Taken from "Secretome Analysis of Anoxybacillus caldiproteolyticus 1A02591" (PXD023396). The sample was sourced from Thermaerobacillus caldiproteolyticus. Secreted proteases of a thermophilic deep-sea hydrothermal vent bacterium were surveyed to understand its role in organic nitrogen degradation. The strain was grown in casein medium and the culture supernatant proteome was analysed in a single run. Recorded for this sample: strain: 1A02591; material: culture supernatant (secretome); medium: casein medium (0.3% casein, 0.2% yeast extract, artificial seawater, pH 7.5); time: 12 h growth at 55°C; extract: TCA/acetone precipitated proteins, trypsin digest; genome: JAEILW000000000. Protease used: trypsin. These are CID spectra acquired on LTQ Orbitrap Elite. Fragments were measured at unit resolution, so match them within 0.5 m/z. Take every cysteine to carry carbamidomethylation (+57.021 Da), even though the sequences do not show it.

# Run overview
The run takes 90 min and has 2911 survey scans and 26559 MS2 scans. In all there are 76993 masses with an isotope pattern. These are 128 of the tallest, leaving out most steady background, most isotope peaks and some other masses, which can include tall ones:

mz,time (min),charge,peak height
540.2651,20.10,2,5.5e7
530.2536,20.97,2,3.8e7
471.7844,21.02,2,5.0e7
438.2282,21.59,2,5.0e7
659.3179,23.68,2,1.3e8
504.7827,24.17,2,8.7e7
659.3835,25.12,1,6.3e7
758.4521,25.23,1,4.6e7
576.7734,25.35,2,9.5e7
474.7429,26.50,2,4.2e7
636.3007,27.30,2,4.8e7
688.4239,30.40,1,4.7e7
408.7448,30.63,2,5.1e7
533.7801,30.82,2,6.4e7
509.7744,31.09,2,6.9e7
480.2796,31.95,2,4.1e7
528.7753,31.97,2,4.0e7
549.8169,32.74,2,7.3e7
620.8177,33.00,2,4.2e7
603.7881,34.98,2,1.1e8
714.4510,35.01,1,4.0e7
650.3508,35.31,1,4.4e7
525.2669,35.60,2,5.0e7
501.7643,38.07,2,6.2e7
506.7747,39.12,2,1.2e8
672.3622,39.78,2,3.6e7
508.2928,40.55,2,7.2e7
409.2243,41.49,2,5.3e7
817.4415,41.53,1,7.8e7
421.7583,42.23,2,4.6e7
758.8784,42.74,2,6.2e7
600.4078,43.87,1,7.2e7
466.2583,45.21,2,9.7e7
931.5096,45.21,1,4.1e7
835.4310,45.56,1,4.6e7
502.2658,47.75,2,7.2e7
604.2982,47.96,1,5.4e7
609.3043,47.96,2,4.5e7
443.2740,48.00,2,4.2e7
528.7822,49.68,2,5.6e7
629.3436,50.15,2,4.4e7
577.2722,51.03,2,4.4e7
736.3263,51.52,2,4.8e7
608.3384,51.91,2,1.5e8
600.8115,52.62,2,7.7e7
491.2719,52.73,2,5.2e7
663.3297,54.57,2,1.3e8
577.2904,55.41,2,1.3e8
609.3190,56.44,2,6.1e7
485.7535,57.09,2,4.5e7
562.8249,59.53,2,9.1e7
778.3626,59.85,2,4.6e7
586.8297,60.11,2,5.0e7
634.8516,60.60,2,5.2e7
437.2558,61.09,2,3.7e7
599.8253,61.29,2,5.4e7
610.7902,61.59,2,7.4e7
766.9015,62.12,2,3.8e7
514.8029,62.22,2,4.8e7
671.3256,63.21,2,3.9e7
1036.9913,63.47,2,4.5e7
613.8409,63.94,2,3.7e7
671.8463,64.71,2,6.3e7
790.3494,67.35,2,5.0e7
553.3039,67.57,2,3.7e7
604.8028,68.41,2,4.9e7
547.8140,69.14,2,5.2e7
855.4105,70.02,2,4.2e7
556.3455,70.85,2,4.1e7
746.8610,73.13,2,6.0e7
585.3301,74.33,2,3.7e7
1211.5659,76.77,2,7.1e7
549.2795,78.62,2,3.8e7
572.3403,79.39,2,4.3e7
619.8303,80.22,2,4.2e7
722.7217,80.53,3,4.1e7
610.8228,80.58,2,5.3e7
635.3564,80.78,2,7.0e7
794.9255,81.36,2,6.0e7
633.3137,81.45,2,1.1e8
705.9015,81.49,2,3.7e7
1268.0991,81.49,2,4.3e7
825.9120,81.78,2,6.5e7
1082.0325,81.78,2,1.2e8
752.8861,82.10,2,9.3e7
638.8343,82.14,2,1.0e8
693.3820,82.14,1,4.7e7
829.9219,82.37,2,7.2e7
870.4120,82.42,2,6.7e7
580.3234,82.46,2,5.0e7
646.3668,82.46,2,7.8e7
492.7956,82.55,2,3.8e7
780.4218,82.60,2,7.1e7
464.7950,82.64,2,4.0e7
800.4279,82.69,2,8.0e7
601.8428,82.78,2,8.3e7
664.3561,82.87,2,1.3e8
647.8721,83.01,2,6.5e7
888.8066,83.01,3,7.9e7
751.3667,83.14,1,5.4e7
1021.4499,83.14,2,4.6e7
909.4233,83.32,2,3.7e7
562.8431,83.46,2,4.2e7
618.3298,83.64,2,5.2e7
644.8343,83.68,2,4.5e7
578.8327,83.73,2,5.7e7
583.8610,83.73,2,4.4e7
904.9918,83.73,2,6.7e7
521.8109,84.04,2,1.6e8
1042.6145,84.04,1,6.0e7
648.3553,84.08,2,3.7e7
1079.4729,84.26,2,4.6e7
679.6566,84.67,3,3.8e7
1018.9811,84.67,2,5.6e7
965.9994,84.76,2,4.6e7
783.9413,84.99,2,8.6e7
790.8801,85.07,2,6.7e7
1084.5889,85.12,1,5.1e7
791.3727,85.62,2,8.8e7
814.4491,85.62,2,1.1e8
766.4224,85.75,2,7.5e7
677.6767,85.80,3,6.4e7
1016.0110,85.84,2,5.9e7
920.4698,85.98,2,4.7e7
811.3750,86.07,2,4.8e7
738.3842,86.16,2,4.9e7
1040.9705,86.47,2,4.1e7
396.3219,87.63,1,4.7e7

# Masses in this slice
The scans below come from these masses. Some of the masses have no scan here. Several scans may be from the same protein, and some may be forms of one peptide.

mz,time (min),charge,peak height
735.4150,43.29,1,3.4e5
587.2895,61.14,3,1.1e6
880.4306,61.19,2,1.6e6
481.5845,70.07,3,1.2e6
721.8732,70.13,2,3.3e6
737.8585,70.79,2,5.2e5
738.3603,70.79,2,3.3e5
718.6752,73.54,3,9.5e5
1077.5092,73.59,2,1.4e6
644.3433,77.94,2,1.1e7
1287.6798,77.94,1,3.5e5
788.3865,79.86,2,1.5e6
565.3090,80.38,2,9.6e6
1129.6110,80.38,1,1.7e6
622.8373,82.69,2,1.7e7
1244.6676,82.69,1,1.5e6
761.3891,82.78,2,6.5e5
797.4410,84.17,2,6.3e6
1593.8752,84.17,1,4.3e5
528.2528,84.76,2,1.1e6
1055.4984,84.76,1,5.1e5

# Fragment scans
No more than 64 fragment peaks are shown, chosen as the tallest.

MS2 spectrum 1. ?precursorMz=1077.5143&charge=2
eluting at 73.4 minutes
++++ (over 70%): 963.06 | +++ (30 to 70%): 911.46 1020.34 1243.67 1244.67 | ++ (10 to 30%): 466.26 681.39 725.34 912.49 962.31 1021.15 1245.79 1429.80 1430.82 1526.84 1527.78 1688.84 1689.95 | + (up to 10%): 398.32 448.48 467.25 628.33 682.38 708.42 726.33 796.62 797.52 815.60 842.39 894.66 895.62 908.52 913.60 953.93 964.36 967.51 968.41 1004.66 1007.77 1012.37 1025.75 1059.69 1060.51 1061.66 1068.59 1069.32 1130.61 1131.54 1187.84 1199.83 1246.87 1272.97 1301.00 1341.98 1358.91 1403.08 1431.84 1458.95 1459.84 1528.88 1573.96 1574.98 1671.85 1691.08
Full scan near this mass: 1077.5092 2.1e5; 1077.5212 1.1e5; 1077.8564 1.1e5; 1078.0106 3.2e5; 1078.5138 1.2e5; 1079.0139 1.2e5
Candidate sequences:
#1 DDLQRPADLYLEGSDQYR - probable
From: Isoleucine--tRNA ligase (ileS, A0A7V9Z528, Thermaerobacillus caldiproteolyticus)
Ions assigned: y3 = 466.26, y8 = 967.51, y9 = 1130.61, y10 = 1243.67, y13 = 1526.84, y17^2 = 1020.34, b5 = 628.33, b8 = 911.46, b14 = 1573.96, b15 = 1688.84, b15-NH3 = 1671.85, y6 or b6 = 725.34, b12 or y12 = 1429.80, precursor-H2O^2 = 1068.59, y3 M+1 = 467.25, b8 M+1 = 912.49, y8 M+1 = 968.41, y9 M+1 = 1131.54, y10 M+1 = 1244.67, y13 M+1 = 1527.78, b14 M+1 = 1574.98, b15 M+1 = 1689.95

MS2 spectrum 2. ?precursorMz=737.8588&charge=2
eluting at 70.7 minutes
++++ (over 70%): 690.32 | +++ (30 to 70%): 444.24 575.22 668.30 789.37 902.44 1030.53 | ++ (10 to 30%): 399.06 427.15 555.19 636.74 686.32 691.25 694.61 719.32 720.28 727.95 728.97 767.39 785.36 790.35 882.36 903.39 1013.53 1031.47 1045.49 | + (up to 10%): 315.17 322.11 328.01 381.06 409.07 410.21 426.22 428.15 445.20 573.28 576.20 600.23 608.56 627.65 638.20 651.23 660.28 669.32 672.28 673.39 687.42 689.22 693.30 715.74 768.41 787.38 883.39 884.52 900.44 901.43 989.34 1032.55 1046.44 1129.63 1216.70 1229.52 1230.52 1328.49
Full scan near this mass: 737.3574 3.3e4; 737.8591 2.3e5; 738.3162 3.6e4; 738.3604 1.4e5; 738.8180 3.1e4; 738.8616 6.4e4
Candidate sequences:
#1 EESVQLVDMPEAK - secure
From: Isoleucine--tRNA ligase (ileS, A0A7V9Z528, Thermaerobacillus caldiproteolyticus)
Ions assigned: y4 = 444.24, y5 = 575.22, y6 = 690.32, y7 = 789.37, y8 = 902.44, y9 = 1030.53, y10 = 1129.63, y11 = 1216.70, b4 = 445.20, b5 = 573.28, b6 = 686.32, b7 = 785.36, b8 = 900.44, b9 = 1031.47, y4-H2O = 426.22, y6-H2O = 672.28, y8-H2O = 884.52, b3-H2O = 328.01, b4-H2O = 427.15, b5-H2O = 555.19, b6-H2O = 668.30, b7-H2O = 767.39, b8-H2O = 882.36, a11 = 1229.52, y9-NH3 or b9-H2O = 1013.53, y5 M+1 = 576.20, b6 M+1 = 687.42, y6 M+1 = 691.25, y7 M+1 = 790.35, b8 M+1 = 901.43, y8 M+1 = 903.39, b9 M+1 = 1032.55

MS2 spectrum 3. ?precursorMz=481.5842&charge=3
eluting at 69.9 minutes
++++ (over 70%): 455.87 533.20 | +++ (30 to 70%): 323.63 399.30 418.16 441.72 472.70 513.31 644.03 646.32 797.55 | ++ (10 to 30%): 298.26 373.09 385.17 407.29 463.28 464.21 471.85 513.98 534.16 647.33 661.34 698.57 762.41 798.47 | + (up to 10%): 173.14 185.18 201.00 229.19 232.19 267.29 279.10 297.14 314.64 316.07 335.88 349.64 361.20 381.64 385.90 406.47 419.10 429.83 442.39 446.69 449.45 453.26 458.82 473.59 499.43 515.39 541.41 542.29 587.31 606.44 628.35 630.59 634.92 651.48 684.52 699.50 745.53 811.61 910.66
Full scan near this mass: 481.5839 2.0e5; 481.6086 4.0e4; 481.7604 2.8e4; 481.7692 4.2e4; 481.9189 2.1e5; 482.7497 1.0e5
Candidate sequences:
#1 GVLSHGFVLDGEGR - secure
From: Isoleucine--tRNA ligase (ileS, A0A7V9Z528, Thermaerobacillus caldiproteolyticus)
Ions assigned: y2 = 232.19, y3 = 361.20, y4 = 418.16, y5 = 533.20, y6 = 646.32, y6^2 = 323.63, y7 = 745.53, y7^2 = 373.09, y11^2 = 587.31, y12^2 = 644.03, b7^2 = 349.64, b8 = 797.55, b8^2 = 399.30, b9 = 910.66, b9^2 = 455.87, b10^2 = 513.31, b12^2 = 606.44, y6-H2O = 628.35, y4 M+1 = 419.10, y5 M+1 = 534.16, y6 M+1 = 647.33, b8 M+1 = 798.47

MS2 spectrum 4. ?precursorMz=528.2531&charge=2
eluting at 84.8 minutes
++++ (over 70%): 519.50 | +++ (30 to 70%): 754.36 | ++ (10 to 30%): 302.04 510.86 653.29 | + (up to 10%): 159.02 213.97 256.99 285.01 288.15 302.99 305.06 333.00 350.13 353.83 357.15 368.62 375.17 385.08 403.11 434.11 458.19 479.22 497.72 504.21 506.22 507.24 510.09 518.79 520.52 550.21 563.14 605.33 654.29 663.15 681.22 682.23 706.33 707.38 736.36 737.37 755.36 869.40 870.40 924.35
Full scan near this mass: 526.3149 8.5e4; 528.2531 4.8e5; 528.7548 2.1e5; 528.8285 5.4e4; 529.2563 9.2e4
Candidate sequences:
#1 WDTFMSLR - secure
From: Isoleucine--tRNA ligase (ileS, A0A7V9Z528, Thermaerobacillus caldiproteolyticus)
Ions assigned: y2 = 288.15, y4 = 506.22, y5 = 653.29, y6 = 754.36, y7 = 869.40, b2 = 302.04, b3 = 403.11, b4 = 550.21, b5 = 681.22, y3-H2O = 357.15, y6-H2O = 736.36, y6-H2O^2 = 368.62, b2-NH3 = 285.01, precursor-H2O^2 = 519.50, y4 M+1 = 507.24, y5 M+1 = 654.29, y6 M+1 = 755.36, y7 M+1 = 870.40

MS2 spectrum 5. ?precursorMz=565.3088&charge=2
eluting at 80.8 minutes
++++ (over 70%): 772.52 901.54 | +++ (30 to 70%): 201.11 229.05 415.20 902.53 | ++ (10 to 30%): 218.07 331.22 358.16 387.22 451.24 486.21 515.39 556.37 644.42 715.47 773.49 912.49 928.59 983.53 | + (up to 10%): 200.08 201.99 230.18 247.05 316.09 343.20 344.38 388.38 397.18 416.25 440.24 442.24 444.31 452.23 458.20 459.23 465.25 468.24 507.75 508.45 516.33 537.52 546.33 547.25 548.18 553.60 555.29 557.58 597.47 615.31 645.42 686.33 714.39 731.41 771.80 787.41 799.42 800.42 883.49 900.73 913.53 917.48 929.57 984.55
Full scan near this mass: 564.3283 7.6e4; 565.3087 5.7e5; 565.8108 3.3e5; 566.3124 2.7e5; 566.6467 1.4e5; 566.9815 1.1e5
Candidate sequences:
#1 DIEGAEALLAK - secure
From: Isoleucine--tRNA ligase (ileS, A0A7V9Z528, Thermaerobacillus caldiproteolyticus)
Ions assigned: y2 = 218.07, y3 = 331.22, y4 = 444.31, y5 = 515.39, y6 = 644.42, y7 = 715.47, y8 = 772.52, y9 = 901.54, y9^2 = 451.24, y10^2 = 507.75, b2 = 229.05, b3 = 358.16, b4 = 415.20, b5 = 486.21, b6 = 615.31, b7 = 686.33, b8 = 799.42, b9 = 912.49, b10 = 983.53, y2-H2O = 200.08, y9-H2O = 883.49, b4-H2O = 397.18, b5-H2O = 468.24, a2 = 201.11, a4 = 387.22, a5 = 458.20, precursor-H2O^2 = 556.37, b4 M+1 = 416.25, y5 M+1 = 516.33, y6 M+1 = 645.42, y8 M+1 = 773.49, b8 M+1 = 800.42, y9 M+1 = 902.53, b9 M+1 = 913.53, b10 M+1 = 984.55

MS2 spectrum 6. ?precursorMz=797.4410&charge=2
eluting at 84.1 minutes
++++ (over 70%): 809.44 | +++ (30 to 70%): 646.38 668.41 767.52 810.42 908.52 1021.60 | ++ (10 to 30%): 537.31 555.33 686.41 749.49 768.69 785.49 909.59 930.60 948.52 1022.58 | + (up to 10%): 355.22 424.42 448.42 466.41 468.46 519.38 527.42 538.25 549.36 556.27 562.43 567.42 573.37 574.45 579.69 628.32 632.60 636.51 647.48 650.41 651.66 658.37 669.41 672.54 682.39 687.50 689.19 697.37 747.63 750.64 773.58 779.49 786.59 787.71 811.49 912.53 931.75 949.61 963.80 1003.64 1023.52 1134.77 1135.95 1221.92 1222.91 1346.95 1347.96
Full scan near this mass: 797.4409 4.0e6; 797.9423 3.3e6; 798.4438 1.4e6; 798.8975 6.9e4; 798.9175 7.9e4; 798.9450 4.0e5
Candidate sequences:
#1 SLTASLIVYPTAETK - secure
From: Isoleucine--tRNA ligase (ileS, A0A7V9Z528, Thermaerobacillus caldiproteolyticus)
Ions assigned: y4 = 448.42, y5 = 549.36, y6 = 646.38, y7 = 809.44, y8 = 908.52, y9 = 1021.60, y10 = 1134.77, y13^2 = 697.37, b6 = 573.37, b7 = 686.41, b8 = 785.49, b9 = 948.52, y6-H2O = 628.32, b4-H2O = 355.22, b6-H2O = 555.33, b7-H2O = 668.41, b8-H2O = 767.52, b9-H2O = 930.60, b6-H2O M+1 = 556.27, b6 M+1 = 574.45, y6 M+1 = 647.48, b7-H2O M+1 = 669.41, b7 M+1 = 687.50, b8-H2O M+1 = 768.69, b8 M+1 = 786.59, y7 M+1 = 810.42, y8 M+1 = 909.59, b9-H2O M+1 = 931.75, b9 M+1 = 949.61, y9 M+1 = 1022.58, y10 M+1 = 1135.95

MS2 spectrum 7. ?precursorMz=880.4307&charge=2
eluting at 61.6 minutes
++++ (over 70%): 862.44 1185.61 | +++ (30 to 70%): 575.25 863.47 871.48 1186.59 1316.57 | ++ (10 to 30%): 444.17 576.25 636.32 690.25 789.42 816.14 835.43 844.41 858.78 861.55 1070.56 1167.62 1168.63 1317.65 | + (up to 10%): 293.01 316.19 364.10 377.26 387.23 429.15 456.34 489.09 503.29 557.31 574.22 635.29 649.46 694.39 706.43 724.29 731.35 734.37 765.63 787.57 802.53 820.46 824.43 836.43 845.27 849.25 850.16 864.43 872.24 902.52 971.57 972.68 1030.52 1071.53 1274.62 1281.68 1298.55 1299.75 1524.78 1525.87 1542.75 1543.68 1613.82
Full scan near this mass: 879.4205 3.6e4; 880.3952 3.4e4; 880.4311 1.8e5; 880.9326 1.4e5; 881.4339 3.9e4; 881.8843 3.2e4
Relative to scan 2, the neutral mass is about 285.14 Da heavier. The peaks in common include scan 2's y4, y5, y6, y7, y8 and y9. Shifted by that mass: that scan's b6 to 971.57 (b8 here), b7 to 1070.56 (b9 here), b8 to 1185.61 (b10 here), b9 to 1316.57 (b11 here).
Candidate sequences:
#1 EREESVQLVDMPEAK - secure
From: Isoleucine--tRNA ligase (ileS, A0A7V9Z528, Thermaerobacillus caldiproteolyticus)
Ions assigned: y4 = 444.17, y5 = 575.25, y6 = 690.25, y7 = 789.42, y8 = 902.52, y9 = 1030.52, y14^2 = 816.14, b8 = 971.57, b9 = 1070.56, b10 = 1185.61, b11 = 1316.57, b13 = 1542.75, y5-H2O = 557.31, b10-H2O = 1167.62, b11-H2O = 1298.55, b11-NH3 = 1299.75, b13-H2O = 1524.78, a3 = 387.23, precursor-H2O^2 = 871.48, y5 M+1 = 576.25, b8 M+1 = 972.68, b9 M+1 = 1071.53, b10 M+1 = 1186.59, b11 M+1 = 1317.65, b13-H2O M+1 = 1525.87, b13 M+1 = 1543.68

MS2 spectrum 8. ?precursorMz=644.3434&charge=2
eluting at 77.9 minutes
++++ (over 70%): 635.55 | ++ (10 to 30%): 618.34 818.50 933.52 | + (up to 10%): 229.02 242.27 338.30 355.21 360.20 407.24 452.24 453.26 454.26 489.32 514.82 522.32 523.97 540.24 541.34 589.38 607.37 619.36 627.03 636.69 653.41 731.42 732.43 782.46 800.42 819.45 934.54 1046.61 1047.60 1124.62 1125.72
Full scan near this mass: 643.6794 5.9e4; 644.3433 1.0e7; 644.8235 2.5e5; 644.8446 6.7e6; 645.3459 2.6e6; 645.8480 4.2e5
Candidate sequences:
#1 QLLDSIEENVK - secure
From: Isoleucine--tRNA ligase (ileS, A0A7V9Z528, Thermaerobacillus caldiproteolyticus)
Ions assigned: y3 = 360.20, y4 = 489.32, y5 = 618.34, y6 = 731.42, y7 = 818.50, y8 = 933.52, y9 = 1046.61, y9^2 = 523.97, b2 = 242.27, b3 = 355.21, y7-H2O = 800.42, b3-NH3 = 338.30, b4-H2O = 452.24, b4-NH3 = 453.26, b5-NH3 = 540.24, b6-NH3 = 653.41, b7-NH3 = 782.46, b10-NH3 = 1124.62, precursor-H2O^2 = 635.55, b4-NH3 M+1 = 454.26, b5-NH3 M+1 = 541.34, y5 M+1 = 619.36, y6 M+1 = 732.43, y7 M+1 = 819.45, y8 M+1 = 934.54, y9 M+1 = 1047.60, b10-NH3 M+1 = 1125.72

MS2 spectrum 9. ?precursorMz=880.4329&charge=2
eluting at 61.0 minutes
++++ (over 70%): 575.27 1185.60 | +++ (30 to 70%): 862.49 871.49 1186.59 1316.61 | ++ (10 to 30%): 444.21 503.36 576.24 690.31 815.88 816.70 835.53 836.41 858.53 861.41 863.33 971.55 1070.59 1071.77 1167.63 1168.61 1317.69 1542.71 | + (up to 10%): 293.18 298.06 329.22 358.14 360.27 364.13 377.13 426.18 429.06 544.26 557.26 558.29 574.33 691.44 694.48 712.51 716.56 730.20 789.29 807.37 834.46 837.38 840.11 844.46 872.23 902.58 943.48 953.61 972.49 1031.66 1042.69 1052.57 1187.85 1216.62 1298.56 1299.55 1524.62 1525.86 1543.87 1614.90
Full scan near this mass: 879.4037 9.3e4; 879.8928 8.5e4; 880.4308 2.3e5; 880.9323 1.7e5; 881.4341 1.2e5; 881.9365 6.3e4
Same precursor as scan 7. Shared peaks include scan 7's b11, b13, y4, y5, y6, y7, y8 and y14^2.
Candidate sequences:
#1 EREESVQLVDMPEAK - secure
From: Isoleucine--tRNA ligase (ileS, A0A7V9Z528, Thermaerobacillus caldiproteolyticus)
Ions assigned: y4 = 444.21, y5 = 575.27, y6 = 690.31, y7 = 789.29, y8 = 902.58, y11 = 1216.62, y14^2 = 815.88, b4 = 544.26, b6 = 730.20, b7 = 858.53, b8 = 971.55, b9 = 1070.59, b10 = 1185.60, b11 = 1316.61, b13 = 1542.71, y3-H2O = 329.22, y4-H2O = 426.18, y5-H2O = 557.26, b8-H2O = 953.61, b9-H2O = 1052.57, b10-H2O = 1167.63, b11-H2O = 1298.56, b11-NH3 = 1299.55, b13-H2O = 1524.62, a8 = 943.48, precursor-H2O^2 = 871.49, precursor-NH3^2 = 872.23, y5 M+1 = 576.24, y6 M+1 = 691.44, b8 M+1 = 972.49, b9 M+1 = 1071.77, b10-H2O M+1 = 1168.61, b10 M+1 = 1186.59, b11 M+1 = 1317.69, b13 M+1 = 1543.87

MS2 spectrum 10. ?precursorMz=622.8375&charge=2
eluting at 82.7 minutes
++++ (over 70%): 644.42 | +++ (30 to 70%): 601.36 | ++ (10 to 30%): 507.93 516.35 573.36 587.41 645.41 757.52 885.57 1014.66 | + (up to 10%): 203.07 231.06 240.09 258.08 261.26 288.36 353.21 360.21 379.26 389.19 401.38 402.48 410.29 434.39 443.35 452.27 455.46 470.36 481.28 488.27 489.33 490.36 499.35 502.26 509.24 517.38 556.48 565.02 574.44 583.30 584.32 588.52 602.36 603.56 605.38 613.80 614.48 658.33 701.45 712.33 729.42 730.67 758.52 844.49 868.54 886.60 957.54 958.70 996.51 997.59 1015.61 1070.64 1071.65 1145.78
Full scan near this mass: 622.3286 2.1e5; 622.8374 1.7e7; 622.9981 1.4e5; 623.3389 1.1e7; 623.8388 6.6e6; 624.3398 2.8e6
Candidate sequences:
#1 VMEQLGADILR - secure
From: Isoleucine--tRNA ligase (ileS, A0A7V9Z528, Thermaerobacillus caldiproteolyticus)
Ions assigned: y2 = 288.36, y3 = 401.38, y4 = 516.35, y5 = 587.41, y6 = 644.42, y7 = 757.52, y7^2 = 379.26, y8 = 885.57, y9 = 1014.66, y9^2 = 507.93, b2 = 231.06, b3 = 360.21, b4 = 488.27, b5 = 601.36, b6 = 658.33, b7 = 729.42, b8 = 844.49, b9 = 957.54, b10 = 1070.64, y4-NH3 = 499.35, y8-NH3 = 868.54, b5-H2O = 583.30, b5-NH3 = 584.32, a2 = 203.07, y10^2 or a5 = 573.36, y3 M+1 = 402.48, b4 M+1 = 489.33, y4 M+1 = 517.38, y5 M+1 = 588.52, b5 M+1 = 602.36, y6 M+1 = 645.41, y7 M+1 = 758.52, y8 M+1 = 886.60, b9 M+1 = 958.70, y9 M+1 = 1015.61, b10 M+1 = 1071.65

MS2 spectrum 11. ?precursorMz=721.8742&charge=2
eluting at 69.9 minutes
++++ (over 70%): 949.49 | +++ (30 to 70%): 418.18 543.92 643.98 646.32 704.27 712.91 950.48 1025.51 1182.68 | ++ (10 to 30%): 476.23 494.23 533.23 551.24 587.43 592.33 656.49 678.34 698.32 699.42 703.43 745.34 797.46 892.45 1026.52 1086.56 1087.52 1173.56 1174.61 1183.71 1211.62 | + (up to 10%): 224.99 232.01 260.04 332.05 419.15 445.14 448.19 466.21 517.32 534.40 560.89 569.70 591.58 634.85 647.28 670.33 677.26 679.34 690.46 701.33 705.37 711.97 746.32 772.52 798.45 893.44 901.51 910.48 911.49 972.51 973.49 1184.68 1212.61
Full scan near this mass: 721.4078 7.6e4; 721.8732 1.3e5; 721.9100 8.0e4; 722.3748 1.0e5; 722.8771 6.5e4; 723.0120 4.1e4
The same neutral mass as scan 3, in a different charge state and at about the same time. The peaks in common include that scan's b9, y2, y4, y5, y6, y7, y11^2 and y12^2.
Candidate sequences:
#1 GVLSHGFVLDGEGR - secure
From: Isoleucine--tRNA ligase (ileS, A0A7V9Z528, Thermaerobacillus caldiproteolyticus)
Ions assigned: y2 = 232.01, y4 = 418.18, y5 = 533.23, y6 = 646.32, y7 = 745.34, y8 = 892.45, y9 = 949.49, y10 = 1086.56, y10^2 = 543.92, y11 = 1173.56, y11^2 = 587.43, y12^2 = 643.98, b5 = 494.23, b6 = 551.24, b7 = 698.32, b8 = 797.46, b9 = 910.48, b10 = 1025.51, b12 = 1211.62, b5-H2O = 476.23, a7 = 670.33, a5 or y9-H2O^2 = 466.21, precursor-H2O^2 = 712.91, y4 M+1 = 419.15, y5 M+1 = 534.40, y6 M+1 = 647.28, y7 M+1 = 746.32, b8 M+1 = 798.45, y8 M+1 = 893.44, b9 M+1 = 911.49, y9 M+1 = 950.48, b10 M+1 = 1026.52, y10 M+1 = 1087.52, y11 M+1 = 1174.61, b12 M+1 = 1212.61

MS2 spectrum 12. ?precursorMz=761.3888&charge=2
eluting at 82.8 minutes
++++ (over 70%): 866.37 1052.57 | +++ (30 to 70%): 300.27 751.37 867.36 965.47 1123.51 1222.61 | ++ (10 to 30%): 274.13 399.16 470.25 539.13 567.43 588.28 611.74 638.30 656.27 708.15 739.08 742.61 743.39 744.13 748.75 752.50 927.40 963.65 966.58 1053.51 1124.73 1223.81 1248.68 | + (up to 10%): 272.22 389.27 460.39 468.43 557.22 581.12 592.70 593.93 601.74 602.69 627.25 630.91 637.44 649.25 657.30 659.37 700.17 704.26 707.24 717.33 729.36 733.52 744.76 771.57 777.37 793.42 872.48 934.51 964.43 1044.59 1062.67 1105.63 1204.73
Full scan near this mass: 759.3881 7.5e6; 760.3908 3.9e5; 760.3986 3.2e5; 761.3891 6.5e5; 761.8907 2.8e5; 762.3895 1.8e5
Candidate sequences:
#1 LWVASVDYQADVR - secure
From: Isoleucine--tRNA ligase (ileS, A0A7V9Z528, Thermaerobacillus caldiproteolyticus)
Ions assigned: y2 = 274.13, y3 = 389.27, y5 = 588.28, y6 = 751.37, y7 = 866.37, y8 = 965.47, y9 = 1052.57, y10 = 1123.51, y11 = 1222.61, y11^2 = 611.74, b2 = 300.27, b3 = 399.16, b4 = 470.25, b5 = 557.22, b6 = 656.27, b7 = 771.57, b8 = 934.51, b9 = 1062.67, b11 = 1248.68, b6-H2O = 638.30, b9-H2O = 1044.59, a2 = 272.22, a7 = 743.39, b6 M+1 = 657.30, y7 M+1 = 867.36, y8 M+1 = 966.58, y9 M+1 = 1053.51, y11 M+1 = 1223.81

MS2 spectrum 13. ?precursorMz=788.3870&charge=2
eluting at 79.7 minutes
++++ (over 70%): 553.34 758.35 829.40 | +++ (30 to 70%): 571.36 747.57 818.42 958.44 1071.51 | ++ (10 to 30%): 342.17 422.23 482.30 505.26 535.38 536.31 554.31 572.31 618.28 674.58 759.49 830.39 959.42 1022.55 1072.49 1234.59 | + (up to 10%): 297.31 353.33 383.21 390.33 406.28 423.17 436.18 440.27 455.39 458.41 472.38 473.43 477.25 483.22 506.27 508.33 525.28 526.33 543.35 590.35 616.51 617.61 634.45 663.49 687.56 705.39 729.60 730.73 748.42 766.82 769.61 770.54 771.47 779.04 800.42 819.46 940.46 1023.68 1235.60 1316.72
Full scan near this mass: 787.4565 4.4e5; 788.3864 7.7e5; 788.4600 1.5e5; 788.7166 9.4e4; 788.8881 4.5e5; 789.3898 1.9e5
Candidate sequences:
#1 DILYIEAPNDQER - secure
From: Isoleucine--tRNA ligase (ileS, A0A7V9Z528, Thermaerobacillus caldiproteolyticus)
Ions assigned: y6 = 758.35, y7 = 829.40, y8 = 958.44, y9 = 1071.51, y10 = 1234.59, y11^2 = 674.58, b3 = 342.17, b4 = 505.26, b5 = 618.28, b6 = 747.57, b7 = 818.42, y8-H2O = 940.46, b7-H2O = 800.42, a4 = 477.25, a5 = 590.35, b4 M+1 = 506.27, b6 M+1 = 748.42, y6 M+1 = 759.49, b7 M+1 = 819.46, y7 M+1 = 830.39, y8 M+1 = 959.42, y9 M+1 = 1072.49, y10 M+1 = 1235.60

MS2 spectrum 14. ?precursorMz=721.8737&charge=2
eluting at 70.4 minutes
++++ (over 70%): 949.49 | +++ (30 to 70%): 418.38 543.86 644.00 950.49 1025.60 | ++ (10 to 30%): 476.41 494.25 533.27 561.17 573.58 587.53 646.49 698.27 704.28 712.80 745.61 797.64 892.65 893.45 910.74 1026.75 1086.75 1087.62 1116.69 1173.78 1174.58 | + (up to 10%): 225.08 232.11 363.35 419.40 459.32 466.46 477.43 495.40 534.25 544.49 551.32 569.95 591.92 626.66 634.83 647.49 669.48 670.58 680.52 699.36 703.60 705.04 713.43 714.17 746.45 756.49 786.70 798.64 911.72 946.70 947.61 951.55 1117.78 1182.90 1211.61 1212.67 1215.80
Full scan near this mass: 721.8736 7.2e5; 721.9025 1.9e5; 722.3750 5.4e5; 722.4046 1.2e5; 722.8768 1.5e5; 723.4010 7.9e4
The same precursor as scan 11 and at about the same time. The peaks in common include that scan's y7, y8, y9, y10, y10^2, y11, y11^2 and y12^2.
Candidate sequences:
#1 GVLSHGFVLDGEGR - secure
From: Isoleucine--tRNA ligase (ileS, A0A7V9Z528, Thermaerobacillus caldiproteolyticus)
Ions assigned: y2 = 232.11, y4 = 418.38, y5 = 533.27, y6 = 646.49, y7 = 745.61, y8 = 892.65, y9 = 949.49, y10 = 1086.75, y10^2 = 543.86, y11 = 1173.78, y11^2 = 587.53, y12^2 = 644.00, b5 = 494.25, b6 = 551.32, b8 = 797.64, b9 = 910.74, b10 = 1025.60, b12 = 1211.61, b5-H2O = 476.41, b7-H2O = 680.52, a5 = 466.46, a7 = 670.58, y4 M+1 = 419.40, b5-H2O M+1 = 477.43, b5 M+1 = 495.40, y5 M+1 = 534.25, y6 M+1 = 647.49, y7 M+1 = 746.45, b8 M+1 = 798.64, y8 M+1 = 893.45, b9 M+1 = 911.72, y9 M+1 = 950.49, b10 M+1 = 1026.75, y10 M+1 = 1087.62, b12 M+1 = 1212.67

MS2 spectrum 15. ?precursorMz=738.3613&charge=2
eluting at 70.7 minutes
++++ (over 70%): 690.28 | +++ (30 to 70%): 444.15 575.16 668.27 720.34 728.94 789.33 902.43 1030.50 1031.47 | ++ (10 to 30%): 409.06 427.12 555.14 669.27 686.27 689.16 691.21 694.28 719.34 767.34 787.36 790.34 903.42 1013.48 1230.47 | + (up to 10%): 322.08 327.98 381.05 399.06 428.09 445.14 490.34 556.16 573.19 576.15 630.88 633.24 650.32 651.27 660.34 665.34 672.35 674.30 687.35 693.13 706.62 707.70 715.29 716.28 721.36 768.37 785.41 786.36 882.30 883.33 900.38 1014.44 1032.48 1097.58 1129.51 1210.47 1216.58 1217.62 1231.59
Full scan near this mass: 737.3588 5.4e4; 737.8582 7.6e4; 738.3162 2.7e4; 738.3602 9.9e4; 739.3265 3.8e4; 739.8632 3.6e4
Candidate sequences:
#1 EESVQLVDMPEAK picked at isotope +1 - secure
From: Isoleucine--tRNA ligase (ileS, A0A7V9Z528, Thermaerobacillus caldiproteolyticus)
Ions assigned: y4 = 444.15, y5 = 575.16, y6 = 690.28, y7 = 789.33, y8 = 902.43, y9 = 1030.50, y10 = 1129.51, y11 = 1216.58, b4 = 445.14, b5 = 573.19, b6 = 686.27, b7 = 785.41, b8 = 900.38, y6-H2O = 672.35, b3-H2O = 327.98, b4-H2O = 427.12, b5-H2O = 555.14, b6-H2O = 668.27, b7-H2O = 767.34, b8-H2O = 882.30, y9-NH3 or b9-H2O = 1013.48, precursor-H2O^2 = 728.94, y5 M+1 = 576.15, b6 M+1 = 687.35, y6 M+1 = 691.21, y7 M+1 = 790.34, y8 M+1 = 903.42, y11 M+1 = 1217.62

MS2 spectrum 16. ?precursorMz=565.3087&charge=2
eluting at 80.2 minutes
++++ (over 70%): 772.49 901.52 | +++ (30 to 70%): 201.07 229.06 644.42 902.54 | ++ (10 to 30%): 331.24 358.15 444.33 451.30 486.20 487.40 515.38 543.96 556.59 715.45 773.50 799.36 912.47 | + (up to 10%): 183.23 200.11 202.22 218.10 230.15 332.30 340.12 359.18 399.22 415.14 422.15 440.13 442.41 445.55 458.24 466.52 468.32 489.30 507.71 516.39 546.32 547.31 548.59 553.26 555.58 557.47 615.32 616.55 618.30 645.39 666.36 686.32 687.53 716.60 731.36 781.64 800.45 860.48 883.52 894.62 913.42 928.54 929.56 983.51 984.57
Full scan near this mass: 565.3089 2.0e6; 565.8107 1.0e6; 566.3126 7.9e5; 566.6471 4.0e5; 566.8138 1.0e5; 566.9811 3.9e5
Same precursor as scan 5. The peaks in common include that scan's y3, y4, y5, y6, y7, y8, y9 and y9^2.
Candidate sequences:
#1 DIEGAEALLAK - secure
From: Isoleucine--tRNA ligase (ileS, A0A7V9Z528, Thermaerobacillus caldiproteolyticus)
Ions assigned: y2 = 218.10, y3 = 331.24, y4 = 444.33, y5 = 515.38, y6 = 644.42, y7 = 715.45, y8 = 772.49, y9 = 901.52, y9^2 = 451.30, b2 = 229.06, b3 = 358.15, b4 = 415.14, b5 = 486.20, b6 = 615.32, b7 = 686.32, b8 = 799.36, b9 = 912.47, b10 = 983.51, y2-H2O = 200.11, y9-H2O = 883.52, b3-H2O = 340.12, a2 = 201.07, a5 = 458.24, precursor-H2O^2 = 556.59, b3 M+1 = 359.18, y5 M+1 = 516.39, y6 M+1 = 645.39, y7 M+1 = 716.60, y8 M+1 = 773.50, b8 M+1 = 800.45, y9 M+1 = 902.54, b9 M+1 = 913.42, b10 M+1 = 984.57

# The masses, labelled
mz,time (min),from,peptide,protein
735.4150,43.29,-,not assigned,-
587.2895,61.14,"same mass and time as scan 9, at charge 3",EREESVQLVDMPEAK,ileS
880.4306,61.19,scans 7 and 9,EREESVQLVDMPEAK,ileS
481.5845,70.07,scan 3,GVLSHGFVLDGEGR,ileS
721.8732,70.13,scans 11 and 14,GVLSHGFVLDGEGR,ileS
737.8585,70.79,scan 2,EESVQLVDMPEAK,ileS
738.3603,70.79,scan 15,EESVQLVDMPEAK picked at isotope +1,ileS
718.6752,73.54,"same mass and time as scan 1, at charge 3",DDLQRPADLYLEGSDQYR,ileS
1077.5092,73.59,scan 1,DDLQRPADLYLEGSDQYR,ileS
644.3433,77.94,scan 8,QLLDSIEENVK,ileS
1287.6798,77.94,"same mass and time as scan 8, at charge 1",QLLDSIEENVK,ileS
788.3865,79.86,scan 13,DILYIEAPNDQER,ileS
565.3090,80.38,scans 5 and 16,DIEGAEALLAK,ileS
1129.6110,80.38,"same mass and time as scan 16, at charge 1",DIEGAEALLAK,ileS
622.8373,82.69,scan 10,VMEQLGADILR,ileS
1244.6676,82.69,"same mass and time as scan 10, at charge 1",VMEQLGADILR,ileS
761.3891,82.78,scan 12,LWVASVDYQADVR,ileS
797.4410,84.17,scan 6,SLTASLIVYPTAETK,ileS
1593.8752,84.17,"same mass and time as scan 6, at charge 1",SLTASLIVYPTAETK,ileS
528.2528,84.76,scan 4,WDTFMSLR,ileS
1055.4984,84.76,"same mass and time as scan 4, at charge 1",WDTFMSLR,ileS

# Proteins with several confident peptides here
- Scans 1, 2, 3, 4, 5, 6, 7, 8, 9, 10, 11, 12, 13, 14, 15 and 16: 11 peptides of Isoleucine--tRNA ligase (ileS, A0A7V9Z528, Thermaerobacillus caldiproteolyticus). These scans cover residues 542-559, 580-593, 608-631, 725-737, 775-808 and 827-852 of its 924 residues.